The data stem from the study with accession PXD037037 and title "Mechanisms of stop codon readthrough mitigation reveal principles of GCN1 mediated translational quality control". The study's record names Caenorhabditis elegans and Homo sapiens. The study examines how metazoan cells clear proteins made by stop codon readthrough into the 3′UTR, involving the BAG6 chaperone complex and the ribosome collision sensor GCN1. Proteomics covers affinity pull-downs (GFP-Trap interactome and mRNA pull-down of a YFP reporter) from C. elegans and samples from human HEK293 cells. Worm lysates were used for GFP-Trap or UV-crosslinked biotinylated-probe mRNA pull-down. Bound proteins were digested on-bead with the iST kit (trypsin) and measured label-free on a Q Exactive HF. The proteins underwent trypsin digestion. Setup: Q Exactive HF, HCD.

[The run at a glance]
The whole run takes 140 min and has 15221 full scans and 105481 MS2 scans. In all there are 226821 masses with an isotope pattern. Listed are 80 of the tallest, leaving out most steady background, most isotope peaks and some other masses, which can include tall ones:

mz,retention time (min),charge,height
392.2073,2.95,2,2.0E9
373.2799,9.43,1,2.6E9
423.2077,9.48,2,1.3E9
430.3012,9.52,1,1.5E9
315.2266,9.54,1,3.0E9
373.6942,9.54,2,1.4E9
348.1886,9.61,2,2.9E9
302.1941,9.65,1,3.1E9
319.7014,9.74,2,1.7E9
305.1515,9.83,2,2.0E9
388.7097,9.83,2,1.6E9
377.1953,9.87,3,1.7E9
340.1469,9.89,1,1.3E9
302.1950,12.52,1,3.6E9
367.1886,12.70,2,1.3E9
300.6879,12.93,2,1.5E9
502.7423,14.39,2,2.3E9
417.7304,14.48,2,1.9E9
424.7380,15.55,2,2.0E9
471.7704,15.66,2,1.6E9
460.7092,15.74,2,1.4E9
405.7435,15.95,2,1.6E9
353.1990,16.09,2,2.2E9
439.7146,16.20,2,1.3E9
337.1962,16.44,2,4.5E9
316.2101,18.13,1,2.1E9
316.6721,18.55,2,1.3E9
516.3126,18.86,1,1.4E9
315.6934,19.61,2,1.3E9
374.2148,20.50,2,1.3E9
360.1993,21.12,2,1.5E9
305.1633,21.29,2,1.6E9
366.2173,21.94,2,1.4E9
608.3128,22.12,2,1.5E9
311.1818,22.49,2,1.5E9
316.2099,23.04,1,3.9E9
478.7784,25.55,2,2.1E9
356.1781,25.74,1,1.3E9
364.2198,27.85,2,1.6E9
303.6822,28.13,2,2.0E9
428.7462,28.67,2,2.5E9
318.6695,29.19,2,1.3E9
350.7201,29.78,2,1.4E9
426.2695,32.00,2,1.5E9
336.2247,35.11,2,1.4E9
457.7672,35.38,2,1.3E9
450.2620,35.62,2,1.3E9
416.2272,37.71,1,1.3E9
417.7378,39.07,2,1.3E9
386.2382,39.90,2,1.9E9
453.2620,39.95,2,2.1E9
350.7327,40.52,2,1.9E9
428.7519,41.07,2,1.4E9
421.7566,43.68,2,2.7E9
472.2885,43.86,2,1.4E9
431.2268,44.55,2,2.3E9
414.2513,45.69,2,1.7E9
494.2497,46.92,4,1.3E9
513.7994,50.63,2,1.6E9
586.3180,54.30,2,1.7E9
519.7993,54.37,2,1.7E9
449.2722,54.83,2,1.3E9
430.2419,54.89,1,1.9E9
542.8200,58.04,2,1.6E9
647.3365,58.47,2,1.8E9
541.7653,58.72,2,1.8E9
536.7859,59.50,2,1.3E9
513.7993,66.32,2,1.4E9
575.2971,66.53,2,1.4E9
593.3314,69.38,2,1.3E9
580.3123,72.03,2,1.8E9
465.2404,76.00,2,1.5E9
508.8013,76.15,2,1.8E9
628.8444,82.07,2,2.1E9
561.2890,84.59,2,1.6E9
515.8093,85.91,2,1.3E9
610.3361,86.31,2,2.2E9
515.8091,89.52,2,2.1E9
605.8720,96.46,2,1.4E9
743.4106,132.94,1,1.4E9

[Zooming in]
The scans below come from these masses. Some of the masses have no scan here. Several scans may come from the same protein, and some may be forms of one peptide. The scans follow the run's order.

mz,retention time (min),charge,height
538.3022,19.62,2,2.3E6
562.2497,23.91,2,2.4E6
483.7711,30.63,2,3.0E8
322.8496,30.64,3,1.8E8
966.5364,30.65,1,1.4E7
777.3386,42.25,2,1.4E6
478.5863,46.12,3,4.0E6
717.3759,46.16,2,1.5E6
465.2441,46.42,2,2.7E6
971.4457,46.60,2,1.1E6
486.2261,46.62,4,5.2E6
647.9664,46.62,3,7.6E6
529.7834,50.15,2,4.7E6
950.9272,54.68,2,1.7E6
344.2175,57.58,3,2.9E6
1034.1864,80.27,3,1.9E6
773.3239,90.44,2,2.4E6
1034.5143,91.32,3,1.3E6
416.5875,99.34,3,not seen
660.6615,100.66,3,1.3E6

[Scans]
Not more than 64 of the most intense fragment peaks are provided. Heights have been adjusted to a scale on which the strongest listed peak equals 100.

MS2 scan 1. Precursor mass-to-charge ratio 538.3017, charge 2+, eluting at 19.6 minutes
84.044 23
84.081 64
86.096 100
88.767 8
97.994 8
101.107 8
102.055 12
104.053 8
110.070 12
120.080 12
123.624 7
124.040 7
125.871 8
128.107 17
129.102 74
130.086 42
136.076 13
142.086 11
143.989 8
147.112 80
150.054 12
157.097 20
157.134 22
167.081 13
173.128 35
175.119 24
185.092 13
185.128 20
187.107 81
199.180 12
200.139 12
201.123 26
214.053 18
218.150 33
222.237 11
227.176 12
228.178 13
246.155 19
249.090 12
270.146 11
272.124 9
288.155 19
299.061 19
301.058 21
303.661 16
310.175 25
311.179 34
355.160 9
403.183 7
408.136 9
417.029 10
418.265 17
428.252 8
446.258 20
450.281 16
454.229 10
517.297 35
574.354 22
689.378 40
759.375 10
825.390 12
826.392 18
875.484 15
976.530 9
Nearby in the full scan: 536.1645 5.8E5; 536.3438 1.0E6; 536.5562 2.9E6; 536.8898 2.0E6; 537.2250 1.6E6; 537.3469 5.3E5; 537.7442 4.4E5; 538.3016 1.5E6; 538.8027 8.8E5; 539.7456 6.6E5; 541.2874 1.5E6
Peak annotations:
y(1) +K	147.112
y(2) +A	218.150
y(4) +TV	418.265
y(6) +GV	574.354
y(7) +D	689.378
y(8) +K[Carboxymethyl]	875.484
y(9) +T	976.530
b(2) +VT	201.123
y(1)-H2O	129.102
y(1)-NH3	130.086
y(2)-H2O	200.139
a(2)	173.128
int DGV	272.124
int TK[Carboxymethyl]D	403.183
imm. K-NH3	84.081
imm. K	101.107
Match: VTK[Carboxymethyl]DGVTVAK
Estimated confidence: 0.75

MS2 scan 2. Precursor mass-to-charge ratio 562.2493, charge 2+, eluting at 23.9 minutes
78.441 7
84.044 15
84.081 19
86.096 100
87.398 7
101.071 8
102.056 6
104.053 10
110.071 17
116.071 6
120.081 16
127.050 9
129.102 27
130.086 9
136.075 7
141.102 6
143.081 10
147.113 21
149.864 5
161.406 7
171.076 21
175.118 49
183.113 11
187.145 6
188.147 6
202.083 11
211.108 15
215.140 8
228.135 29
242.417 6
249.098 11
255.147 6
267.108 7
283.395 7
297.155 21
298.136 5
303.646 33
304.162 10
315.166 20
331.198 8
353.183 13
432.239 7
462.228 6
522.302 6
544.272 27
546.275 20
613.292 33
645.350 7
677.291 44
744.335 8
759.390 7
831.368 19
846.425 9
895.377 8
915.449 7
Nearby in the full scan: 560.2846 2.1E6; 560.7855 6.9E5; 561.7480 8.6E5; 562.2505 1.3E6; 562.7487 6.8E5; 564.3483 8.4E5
Peak annotations:
y(1) +R	175.118
y(2) +E	304.162
y(5) +PM[Oxidation]E	677.291
b(2) +LN	228.135
b(3) +S	315.166
y(5)-CH4SO	613.292
y(6)-CH4SO	744.335
y(7)-CH4SO	831.368
b(2)-NH3	211.108
b(3)-H2O	297.155
b(3)-NH3	298.136
imm. E-H2O	84.044
imm. L/I	86.096
imm. E	102.056
imm. M	104.053
Match: LNSMPM[Oxidation]EER via the M+1 peak
Estimated confidence: 0.99

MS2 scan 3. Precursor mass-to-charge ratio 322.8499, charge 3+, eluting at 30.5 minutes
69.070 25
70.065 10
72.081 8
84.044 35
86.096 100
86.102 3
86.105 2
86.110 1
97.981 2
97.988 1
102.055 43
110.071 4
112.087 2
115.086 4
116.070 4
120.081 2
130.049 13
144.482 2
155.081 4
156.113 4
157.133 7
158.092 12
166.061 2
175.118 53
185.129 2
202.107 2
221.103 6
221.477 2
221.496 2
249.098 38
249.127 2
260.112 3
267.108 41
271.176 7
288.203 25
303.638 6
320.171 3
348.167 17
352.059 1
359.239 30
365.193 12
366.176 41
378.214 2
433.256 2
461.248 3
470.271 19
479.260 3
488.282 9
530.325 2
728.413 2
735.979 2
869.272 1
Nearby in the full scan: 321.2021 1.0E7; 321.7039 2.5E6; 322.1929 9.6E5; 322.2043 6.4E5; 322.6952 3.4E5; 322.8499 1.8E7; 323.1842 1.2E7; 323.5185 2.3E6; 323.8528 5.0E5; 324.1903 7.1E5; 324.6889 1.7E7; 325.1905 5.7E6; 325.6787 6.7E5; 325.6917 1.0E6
Peak annotations:
y(1) +R	175.118
y(2) +L	288.203
y(3) +A	359.239
y(4) +E	488.282
b(2) +EH	267.108
b(3) +V	366.176
b(4) +I	479.260
y(1)-NH3	158.092
y(2)-NH3	271.176
y(4)-H2O	470.271
b(2)-H2O	249.098
b(3)-H2O	348.167
b(4)-H2O	461.248
a(1)	102.055
int AL-CO	157.133
int AL	185.129
imm. V	72.081
imm. E-H2O	84.044
imm. L/I	86.096
imm. H	110.071
imm. R-NH3	112.087
Match: EHVIEALR
Estimated confidence: 0.99

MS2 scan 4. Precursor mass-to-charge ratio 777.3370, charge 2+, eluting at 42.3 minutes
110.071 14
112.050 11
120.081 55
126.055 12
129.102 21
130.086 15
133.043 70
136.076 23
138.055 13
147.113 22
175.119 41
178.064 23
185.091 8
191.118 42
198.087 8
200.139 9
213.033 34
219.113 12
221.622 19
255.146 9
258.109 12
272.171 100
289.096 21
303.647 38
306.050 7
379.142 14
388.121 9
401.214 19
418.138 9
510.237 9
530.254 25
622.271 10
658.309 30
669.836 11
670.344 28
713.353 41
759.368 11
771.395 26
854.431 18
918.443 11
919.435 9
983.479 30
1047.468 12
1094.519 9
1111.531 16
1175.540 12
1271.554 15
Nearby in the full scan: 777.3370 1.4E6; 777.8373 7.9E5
Peak annotations:
y(1) +R	175.119
y(2) +P	272.171
y(3) +E	401.214
y(4) +E	530.254
y(5) +Q	658.309
y(6) +L	771.395
y(7) +M[Oxidation]	918.443
y(8) +E	1047.468
y(9) +Q	1175.540
b(2) +AF	219.113
b(3) +C[Carbamidomethyl]	379.142
y(2)-NH3	255.146
y(7)-CH4SO	854.431
y(8)-CH4SO	983.479
y(9)-CH4SO	1111.531
a(2)	191.118
int QE	258.109
int C[Carbamidomethyl]Q	289.096
int C[Carbamidomethyl]QE	418.138
imm. F	120.081
imm. C(cam)	133.043
Match: AFC[Carbamidomethyl]QEM[Oxidation]LQEEPR
Estimated confidence: 0.99

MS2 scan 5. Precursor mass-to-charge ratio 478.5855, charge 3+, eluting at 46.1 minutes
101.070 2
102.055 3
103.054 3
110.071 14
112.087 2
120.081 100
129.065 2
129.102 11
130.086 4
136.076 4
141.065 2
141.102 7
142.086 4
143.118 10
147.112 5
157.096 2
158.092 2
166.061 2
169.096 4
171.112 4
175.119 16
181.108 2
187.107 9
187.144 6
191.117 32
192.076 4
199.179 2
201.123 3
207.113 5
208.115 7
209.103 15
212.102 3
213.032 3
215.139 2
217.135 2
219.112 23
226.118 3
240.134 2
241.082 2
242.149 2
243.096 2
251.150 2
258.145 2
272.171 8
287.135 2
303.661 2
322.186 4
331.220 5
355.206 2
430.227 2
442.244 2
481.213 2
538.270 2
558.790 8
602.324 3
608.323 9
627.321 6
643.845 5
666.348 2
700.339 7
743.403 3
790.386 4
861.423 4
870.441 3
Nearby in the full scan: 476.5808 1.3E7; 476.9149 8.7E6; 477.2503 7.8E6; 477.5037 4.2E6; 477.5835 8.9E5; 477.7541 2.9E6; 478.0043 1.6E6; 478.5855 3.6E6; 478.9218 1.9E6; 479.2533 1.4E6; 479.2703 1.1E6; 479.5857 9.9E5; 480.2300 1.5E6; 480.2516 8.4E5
Peak annotations:
y(1) +R	175.119
y(2) +R	331.220
y(11)(2+)	558.790
y(12)(2+) +V	608.323
y(13)(2+) +A	643.845
b(2) +FA	219.112
y(1)-NH3	158.092
y(6)-NH3	700.339
y(8)-NH3	870.441
a(2)	191.117
int AG-CO	101.070
int AG	129.065
int VG-CO	129.102
int AV-CO	143.118
int VG	157.096
int AV	171.112
int VGT-H2O	240.134
int AGL	242.149
int VGT	258.145
int GTAG	287.135
imm. E	102.055
imm. R-NH3	112.087
imm. F	120.081
Match: FAVGTAGLGAEERR
Estimated confidence: 0.90

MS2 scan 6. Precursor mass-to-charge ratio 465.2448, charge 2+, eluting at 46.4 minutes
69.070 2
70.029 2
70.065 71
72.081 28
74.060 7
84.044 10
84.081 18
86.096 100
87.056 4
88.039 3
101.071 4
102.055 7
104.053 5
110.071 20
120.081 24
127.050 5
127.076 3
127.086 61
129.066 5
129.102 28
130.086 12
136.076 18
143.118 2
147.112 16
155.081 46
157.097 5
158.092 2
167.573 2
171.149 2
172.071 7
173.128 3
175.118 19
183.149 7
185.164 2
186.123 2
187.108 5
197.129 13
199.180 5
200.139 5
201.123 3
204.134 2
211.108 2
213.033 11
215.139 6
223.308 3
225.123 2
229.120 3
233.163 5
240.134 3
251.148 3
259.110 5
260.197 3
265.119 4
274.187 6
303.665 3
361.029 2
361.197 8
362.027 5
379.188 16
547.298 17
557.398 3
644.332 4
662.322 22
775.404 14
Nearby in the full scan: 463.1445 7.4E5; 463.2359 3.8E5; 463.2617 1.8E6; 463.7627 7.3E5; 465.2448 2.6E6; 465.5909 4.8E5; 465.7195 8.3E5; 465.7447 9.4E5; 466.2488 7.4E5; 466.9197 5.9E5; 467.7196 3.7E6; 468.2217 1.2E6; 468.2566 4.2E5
Peak annotations:
y(1) +R	175.118
y(2) +W	361.197
y(3) +K[Carboxymethyl]	547.298
y(4) +D	662.322
y(5) +L	775.404
b(2) +GP	155.081
y(1)-NH3	158.092
a(2)	127.086
int LD-CO	201.123
int LD	229.120
imm. P	70.065
imm. L/I	86.096
imm. D	88.039
Match: GPLDK[Carboxymethyl]WR
Estimated confidence: 0.75

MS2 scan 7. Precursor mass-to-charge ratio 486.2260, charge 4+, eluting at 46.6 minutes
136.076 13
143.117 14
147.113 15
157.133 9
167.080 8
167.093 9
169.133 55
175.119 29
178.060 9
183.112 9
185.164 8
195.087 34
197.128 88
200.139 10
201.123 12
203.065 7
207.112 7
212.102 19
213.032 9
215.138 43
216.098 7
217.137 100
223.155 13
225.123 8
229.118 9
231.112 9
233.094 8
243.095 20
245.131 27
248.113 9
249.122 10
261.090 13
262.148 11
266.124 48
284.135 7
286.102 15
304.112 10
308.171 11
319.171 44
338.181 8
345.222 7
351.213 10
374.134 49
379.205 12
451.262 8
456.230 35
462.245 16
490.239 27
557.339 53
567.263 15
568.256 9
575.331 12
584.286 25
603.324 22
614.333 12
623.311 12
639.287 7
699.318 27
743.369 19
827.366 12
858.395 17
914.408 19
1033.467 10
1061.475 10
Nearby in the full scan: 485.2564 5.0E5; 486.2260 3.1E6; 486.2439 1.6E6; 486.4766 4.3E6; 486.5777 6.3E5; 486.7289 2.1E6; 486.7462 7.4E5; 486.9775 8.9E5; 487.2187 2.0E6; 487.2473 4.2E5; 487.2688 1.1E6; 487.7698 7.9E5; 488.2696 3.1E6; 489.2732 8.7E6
Peak annotations:
y(1) +R	175.119
y(2) +S	262.148
y(3) +G	319.171
y(4) +H	456.230
y(5) +Q	584.286
y(6) +D	699.318
y(7) +Q	827.366
y(8) +S	914.408
y(9) +F	1061.475
y(15)(3+)	567.263
y(5)-NH3(2+)	284.135
b(2)-H2O	225.123
b(5)-H2O	490.239
b(6)-H2O	603.324
a(2)	215.138
int AGH	266.124
int GHI	308.171
int IAGH	379.205
Match: EIAGHIMEFSQDQHGSR
Estimated confidence: 0.99

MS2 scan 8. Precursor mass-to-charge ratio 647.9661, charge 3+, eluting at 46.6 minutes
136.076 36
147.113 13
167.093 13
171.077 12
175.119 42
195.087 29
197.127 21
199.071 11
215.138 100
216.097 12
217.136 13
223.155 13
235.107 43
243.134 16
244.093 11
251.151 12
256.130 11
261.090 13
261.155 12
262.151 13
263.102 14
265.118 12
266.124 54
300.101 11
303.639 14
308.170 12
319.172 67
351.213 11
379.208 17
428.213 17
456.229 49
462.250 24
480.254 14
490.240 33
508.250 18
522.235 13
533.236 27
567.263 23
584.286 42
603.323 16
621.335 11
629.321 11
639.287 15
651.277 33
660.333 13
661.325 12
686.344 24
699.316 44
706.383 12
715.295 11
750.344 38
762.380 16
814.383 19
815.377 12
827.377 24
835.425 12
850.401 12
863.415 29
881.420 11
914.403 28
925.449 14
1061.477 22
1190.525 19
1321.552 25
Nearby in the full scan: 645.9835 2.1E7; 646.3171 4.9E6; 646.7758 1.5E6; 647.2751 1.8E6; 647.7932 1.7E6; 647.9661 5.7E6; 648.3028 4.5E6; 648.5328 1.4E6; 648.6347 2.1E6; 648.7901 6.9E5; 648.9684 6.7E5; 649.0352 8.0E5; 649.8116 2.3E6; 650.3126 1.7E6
Same neutral mass as scan 7, at another charge and at about the same time. Shared peaks include scan 7's y(2), y(3), y(4), y(5), y(6), y(7), y(8) and y(9).
Peak annotations:
y(1) +R	175.119
y(2) +S	262.151
y(3) +G	319.172
y(4) +H	456.229
y(5) +Q	584.286
y(6) +D	699.316
y(7) +Q	827.377
y(8) +S	914.403
y(9) +F	1061.477
y(10) +E	1190.525
y(11) +M	1321.552
b(2) +EI	243.134
b(5) +AGH	508.250
b(6) +I	621.335
b(8) +ME	881.420
y(5)-NH3	567.263
y(9)-H2O(2+)	522.235
b(5)-H2O	490.240
b(6)-H2O	603.323
b(8)-H2O	863.415
a(2)	215.138
a(5)	480.254
int GH-CO	167.093
int GH	195.087
int SQ	216.097
int HI-CO	223.155
int FS	235.107
int QD	244.093
int HI	251.151
int ME	261.090
int QH	266.124
int GHI	308.170
int IAGH	379.208
Match: EIAGHIMEFSQDQHGSR
Estimated confidence: 0.99

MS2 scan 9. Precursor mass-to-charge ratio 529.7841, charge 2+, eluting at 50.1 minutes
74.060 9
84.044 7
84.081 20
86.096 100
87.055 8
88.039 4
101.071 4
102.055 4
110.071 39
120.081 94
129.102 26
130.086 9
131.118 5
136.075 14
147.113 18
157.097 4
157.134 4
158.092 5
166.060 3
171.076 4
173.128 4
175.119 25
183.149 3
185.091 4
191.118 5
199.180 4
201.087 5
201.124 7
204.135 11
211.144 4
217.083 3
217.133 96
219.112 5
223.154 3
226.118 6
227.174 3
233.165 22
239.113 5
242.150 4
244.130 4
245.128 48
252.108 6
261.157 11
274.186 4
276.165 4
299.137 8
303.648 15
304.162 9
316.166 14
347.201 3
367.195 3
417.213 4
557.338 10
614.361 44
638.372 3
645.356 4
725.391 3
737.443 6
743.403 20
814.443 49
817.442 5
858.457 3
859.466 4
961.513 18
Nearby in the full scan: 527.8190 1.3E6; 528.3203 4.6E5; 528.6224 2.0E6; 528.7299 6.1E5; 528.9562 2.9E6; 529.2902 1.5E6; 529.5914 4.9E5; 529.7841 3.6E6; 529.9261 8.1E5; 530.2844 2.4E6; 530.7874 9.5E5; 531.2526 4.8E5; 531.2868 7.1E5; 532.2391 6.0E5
Peak annotations:
y(1) +R	175.119
y(2) +T	276.165
y(3) +A	347.201
y(5) +PL	557.338
y(6) +G	614.361
y(7) +E	743.403
y(8) +A	814.443
y(9) +F	961.513
b(2) +PF	245.128
b(3) +A	316.166
y(1)-NH3	158.092
y(7)-H2O	725.391
a(2)	217.133
int PL-CO	183.149
int FA-CO	191.118
int AE	201.087
int PL	211.144
int FA	219.112
imm. T	74.060
imm. E-H2O	84.044
imm. L/I	86.096
imm. E	102.055
imm. F	120.081
Match: PFAEGPLATR
Estimated confidence: 0.99

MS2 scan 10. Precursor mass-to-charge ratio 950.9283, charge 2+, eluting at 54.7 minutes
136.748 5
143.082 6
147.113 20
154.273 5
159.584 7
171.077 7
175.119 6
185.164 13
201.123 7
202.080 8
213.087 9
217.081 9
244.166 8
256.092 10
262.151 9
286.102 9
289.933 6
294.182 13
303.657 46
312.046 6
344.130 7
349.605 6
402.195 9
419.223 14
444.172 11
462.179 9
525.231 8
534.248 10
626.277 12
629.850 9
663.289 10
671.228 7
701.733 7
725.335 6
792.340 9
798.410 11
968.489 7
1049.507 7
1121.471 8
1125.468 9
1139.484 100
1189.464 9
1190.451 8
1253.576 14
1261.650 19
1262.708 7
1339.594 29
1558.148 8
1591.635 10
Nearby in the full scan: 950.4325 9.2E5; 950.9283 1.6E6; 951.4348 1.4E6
Peak annotations:
y(1) +K	147.113
y(4) +QGS	419.223
y(5) +D	534.248
y(6) +E	663.289
y(7) +E	792.340
y(10) +PSY	1139.484
y(12) +SL	1339.594
b(5)	462.179
y(4)-NH3	402.195
y(10)-H2O	1121.471
b(2)-H2O	171.077
b(3)-H2O	286.102
b(5)-H2O	444.172
int SL	201.123
int TD	217.081
Match: STDTGVSLPSYEEDQGSK via the M+1 peak
Estimated confidence: 0.90

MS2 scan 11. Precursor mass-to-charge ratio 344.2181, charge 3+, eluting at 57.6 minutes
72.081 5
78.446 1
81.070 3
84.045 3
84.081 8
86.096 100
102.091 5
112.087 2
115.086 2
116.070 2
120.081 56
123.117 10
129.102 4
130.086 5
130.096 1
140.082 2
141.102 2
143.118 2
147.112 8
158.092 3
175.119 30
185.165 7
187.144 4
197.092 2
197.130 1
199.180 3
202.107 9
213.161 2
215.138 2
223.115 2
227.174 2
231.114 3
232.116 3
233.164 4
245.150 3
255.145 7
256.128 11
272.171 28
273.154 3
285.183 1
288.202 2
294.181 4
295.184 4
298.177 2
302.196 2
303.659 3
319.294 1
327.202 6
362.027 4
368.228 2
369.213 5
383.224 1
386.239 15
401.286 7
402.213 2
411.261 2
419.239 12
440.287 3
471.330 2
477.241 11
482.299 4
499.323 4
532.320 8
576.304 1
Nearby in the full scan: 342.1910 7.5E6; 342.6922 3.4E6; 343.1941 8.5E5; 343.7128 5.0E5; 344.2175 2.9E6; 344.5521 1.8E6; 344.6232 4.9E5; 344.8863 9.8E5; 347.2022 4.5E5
Peak annotations:
y(1) +R	175.119
y(2) +P	272.171
y(3) +F	419.239
y(4) +L	532.320
b(2) +SK[Carbamidomethyl]	273.154
b(3) +L	386.239
b(4) +I	499.323
y(1)-NH3	158.092
y(3)-NH3	402.213
b(2)-H2O	255.145
b(2)-NH3	256.128
b(3)-H2O	368.228
b(3)-NH3	369.213
b(4)-NH3	482.299
a(4)	471.330
int LI-CO	199.180
int LI	227.174
imm. L/I	86.096
imm. R-NH3	112.087
imm. F	120.081
Match: SK[Carbamidomethyl]LILFPR
Estimated confidence: 0.55
Runners-up: [Carbamidomethyl]-SKLILFPR (0.20)
The site of the modification is ambiguous.

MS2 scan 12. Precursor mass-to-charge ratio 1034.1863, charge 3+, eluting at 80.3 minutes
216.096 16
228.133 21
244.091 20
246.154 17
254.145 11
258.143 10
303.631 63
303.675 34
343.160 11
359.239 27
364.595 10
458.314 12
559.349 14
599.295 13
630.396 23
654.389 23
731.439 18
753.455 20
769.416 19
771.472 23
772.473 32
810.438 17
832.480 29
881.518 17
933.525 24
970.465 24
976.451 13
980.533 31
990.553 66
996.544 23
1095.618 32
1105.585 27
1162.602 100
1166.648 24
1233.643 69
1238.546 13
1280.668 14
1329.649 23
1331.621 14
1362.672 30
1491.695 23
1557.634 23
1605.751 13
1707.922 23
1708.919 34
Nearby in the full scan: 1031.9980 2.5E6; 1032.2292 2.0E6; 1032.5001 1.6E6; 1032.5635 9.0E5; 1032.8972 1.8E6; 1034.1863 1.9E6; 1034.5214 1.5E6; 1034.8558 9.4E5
Peak annotations:
y(2) +AR	246.154
y(3) +L	359.239
y(4) +V	458.314
y(5) +T	559.349
y(6) +A	630.396
y(7) +T	731.439
y(8) +T	832.480
y(9) +T	933.525
y(10) +G	990.553
y(11) +D	1105.585
y(12) +G	1162.602
y(13) +A	1233.643
y(14) +E	1362.672
y(16) +NE	1605.751
b(2) +NI	228.133
b(6)	654.389
b(7) +V	753.455
b(8) +Q	881.518
b(9) +D	996.544
b(10) +V	1095.618
b(11) +A	1166.648
int NT	216.096
int QD	244.091
int VQD	343.160
Match: NIGAK[Carbamidomethyl]LVQDVANNTNEEAGDGTTTATVLAR
Estimated confidence: 0.70

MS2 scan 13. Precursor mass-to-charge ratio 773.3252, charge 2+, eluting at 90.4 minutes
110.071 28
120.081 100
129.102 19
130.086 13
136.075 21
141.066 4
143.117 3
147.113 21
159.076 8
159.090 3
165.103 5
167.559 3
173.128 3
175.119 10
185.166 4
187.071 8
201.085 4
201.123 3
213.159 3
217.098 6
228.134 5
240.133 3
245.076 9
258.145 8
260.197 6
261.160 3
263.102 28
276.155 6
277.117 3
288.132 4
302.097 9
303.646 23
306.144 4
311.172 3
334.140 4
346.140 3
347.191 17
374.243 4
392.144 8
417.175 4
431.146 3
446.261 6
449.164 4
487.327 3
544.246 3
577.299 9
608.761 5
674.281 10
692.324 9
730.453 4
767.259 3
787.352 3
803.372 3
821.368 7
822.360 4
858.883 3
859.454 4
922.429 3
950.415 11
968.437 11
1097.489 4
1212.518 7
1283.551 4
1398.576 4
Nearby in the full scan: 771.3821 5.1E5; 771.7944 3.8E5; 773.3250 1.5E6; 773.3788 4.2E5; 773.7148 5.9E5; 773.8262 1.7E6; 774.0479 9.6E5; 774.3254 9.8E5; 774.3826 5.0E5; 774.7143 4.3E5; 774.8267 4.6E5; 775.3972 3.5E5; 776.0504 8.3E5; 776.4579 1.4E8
Peak annotations:
y(1) +K	147.113
y(2) +E	276.155
y(3) +A	347.191
y(4) +V	446.261
y(5) +M	577.299
y(6) +D	692.324
y(7) +E	821.368
y(8) +F	968.437
y(9) +E	1097.489
y(10) +D	1212.518
y(11) +A	1283.551
y(12) +N[Deamidated]	1398.576
b(2) +FN[Deamidated]	263.102
b(3) +A	334.140
b(4) +D	449.164
y(1)-H2O	129.102
y(1)-NH3	130.086
y(2)-H2O	258.145
y(7)-H2O	803.372
y(8)-H2O	950.415
a(3)	306.144
int N[Deamidated]A-CO	159.076
int N[Deamidated]A	187.071
int AE	201.085
int DE	245.076
int EF	277.117
int N[Deamidated]AD	302.097
int DMV	346.140
int DEF	392.144
imm. F	120.081
Match: FN[Deamidated]ADEFEDMVAEK
Estimated confidence: 0.99

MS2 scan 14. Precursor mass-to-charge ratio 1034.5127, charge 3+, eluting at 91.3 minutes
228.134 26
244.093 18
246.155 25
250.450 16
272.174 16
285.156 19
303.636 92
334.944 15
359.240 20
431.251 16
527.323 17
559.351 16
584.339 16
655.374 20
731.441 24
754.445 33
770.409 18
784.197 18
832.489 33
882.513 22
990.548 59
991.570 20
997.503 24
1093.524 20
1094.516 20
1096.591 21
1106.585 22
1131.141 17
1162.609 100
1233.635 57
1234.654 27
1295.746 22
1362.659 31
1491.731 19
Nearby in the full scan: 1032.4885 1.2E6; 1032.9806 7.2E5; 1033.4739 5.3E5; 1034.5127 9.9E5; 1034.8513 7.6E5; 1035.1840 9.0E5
Peak annotations:
y(2) +AR	246.155
y(3) +L	359.240
y(5) +TV	559.351
y(7) +TA	731.441
y(8) +T	832.489
y(10) +GT	990.548
y(12) +GD	1162.609
y(13) +A	1233.635
y(14) +E	1362.659
y(15) +E	1491.731
b(2) +NI	228.134
b(3) +G	285.156
b(6) +AK[Carboxymethyl]L	655.374
b(7) +V	754.445
b(8) +Q	882.513
b(10) +DV	1096.591
int QD	244.093
Match: NIGAK[Carboxymethyl]LVQDVANNTNEEAGDGTTTATVLAR
Estimated confidence: 0.70

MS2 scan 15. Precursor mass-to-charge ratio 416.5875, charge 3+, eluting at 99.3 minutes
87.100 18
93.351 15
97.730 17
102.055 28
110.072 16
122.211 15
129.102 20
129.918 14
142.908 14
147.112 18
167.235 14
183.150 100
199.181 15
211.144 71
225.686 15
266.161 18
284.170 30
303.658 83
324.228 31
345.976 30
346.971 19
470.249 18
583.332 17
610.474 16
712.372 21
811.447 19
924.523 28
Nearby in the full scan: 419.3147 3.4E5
Peak annotations:
y(1) +K	147.112
y(2) +H	284.170
y(3) +W	470.249
y(4) +L	583.332
y(5) +E	712.372
y(6) +V	811.447
y(7) +L	924.523
b(2) +IP	211.144
b(3) +L	324.228
y(1)-H2O	129.102
y(2)-H2O	266.161
a(2)	183.150
imm. E	102.055
imm. H	110.072
Match: IPLLVELWHK
Estimated confidence: 0.99

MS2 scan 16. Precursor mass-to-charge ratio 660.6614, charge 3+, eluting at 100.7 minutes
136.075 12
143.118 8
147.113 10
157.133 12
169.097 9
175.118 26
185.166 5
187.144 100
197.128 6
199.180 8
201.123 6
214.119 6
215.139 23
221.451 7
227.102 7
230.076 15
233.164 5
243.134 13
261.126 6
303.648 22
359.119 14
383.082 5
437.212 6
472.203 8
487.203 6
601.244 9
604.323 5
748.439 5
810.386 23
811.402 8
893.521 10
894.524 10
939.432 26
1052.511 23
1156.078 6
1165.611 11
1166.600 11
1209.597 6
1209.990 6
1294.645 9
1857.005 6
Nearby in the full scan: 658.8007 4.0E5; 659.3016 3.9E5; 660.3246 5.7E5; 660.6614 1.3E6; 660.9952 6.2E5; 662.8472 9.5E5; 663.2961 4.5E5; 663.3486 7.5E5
Peak annotations:
y(1) +R	175.118
y(3) +FD	437.212
y(6) +GMK[Carbamidomethyl]	810.386
y(7) +E	939.432
y(8) +I	1052.511
y(9) +L	1165.611
y(10) +E	1294.645
b(2) +TL	215.139
y(4)-H2O	604.323
b(2)-H2O	197.128
b(11)-H2O	1209.597
a(2)	187.144
int ND	230.076
int EL	243.134
int NDE	359.119
int LNDE	472.203
int DELE	487.203
Match: TLNDELELIEGMK[Carbamidomethyl]FDR
Estimated confidence: 0.70

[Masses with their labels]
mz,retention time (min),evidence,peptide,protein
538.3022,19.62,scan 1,VTK[Carboxymethyl]DGVTVAK (uncertain),"HSPD1, if the peptide is right"
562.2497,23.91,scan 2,LNSMPM[Oxidation]EER via the M+1 peak,SDAD1
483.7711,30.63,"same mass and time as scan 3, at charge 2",EHVIEALR,RPL10 (or a close relative)
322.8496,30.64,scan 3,EHVIEALR,RPL10 (or a close relative)
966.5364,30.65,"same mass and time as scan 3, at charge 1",EHVIEALR,RPL10 (or a close relative)
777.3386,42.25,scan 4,AFC[Carbamidomethyl]QEM[Oxidation]LQEEPR,RDH14
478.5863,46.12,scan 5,FAVGTAGLGAEERR,B3GALT6
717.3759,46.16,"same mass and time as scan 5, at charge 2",FAVGTAGLGAEERR,B3GALT6
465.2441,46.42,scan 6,GPLDK[Carboxymethyl]WR (uncertain),"RPL10 (or a close relative), if the peptide is right"
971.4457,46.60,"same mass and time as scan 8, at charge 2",EIAGHIMEFSQDQHGSR,PUM1
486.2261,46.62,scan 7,EIAGHIMEFSQDQHGSR,PUM1
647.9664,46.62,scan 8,EIAGHIMEFSQDQHGSR,PUM1
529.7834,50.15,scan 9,PFAEGPLATR,ALG9
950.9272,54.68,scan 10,STDTGVSLPSYEEDQGSK via the M+1 peak,HIGD1A
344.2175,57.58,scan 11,SK[Carbamidomethyl]LILFPR (uncertain),"RPL13, if the peptide is right"
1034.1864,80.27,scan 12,NIGAK[Carbamidomethyl]LVQDVANNTNEEAGDGTTTATVLAR (uncertain),"HSPD1, if the peptide is right"
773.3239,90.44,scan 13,FN[Deamidated]ADEFEDMVAEK,RPL10
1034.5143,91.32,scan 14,NIGAK[Carboxymethyl]LVQDVANNTNEEAGDGTTTATVLAR (uncertain),"HSPD1, if the peptide is right"
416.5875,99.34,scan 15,IPLLVELWHK,CEP120
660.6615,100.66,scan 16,TLNDELELIEGMK[Carbamidomethyl]FDR (uncertain),"HSPD1 (or a close relative), if the peptide is right"

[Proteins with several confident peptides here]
- Scans 3 and 13: 2 peptides of Large ribosomal subunit protein uL16 (RPL10, P27635, Homo sapiens). These scans cover residues 146-153 and 176-188 of its 214 residues. 1 of the peptides could also come from a close relative. Scan 6 may belong here too.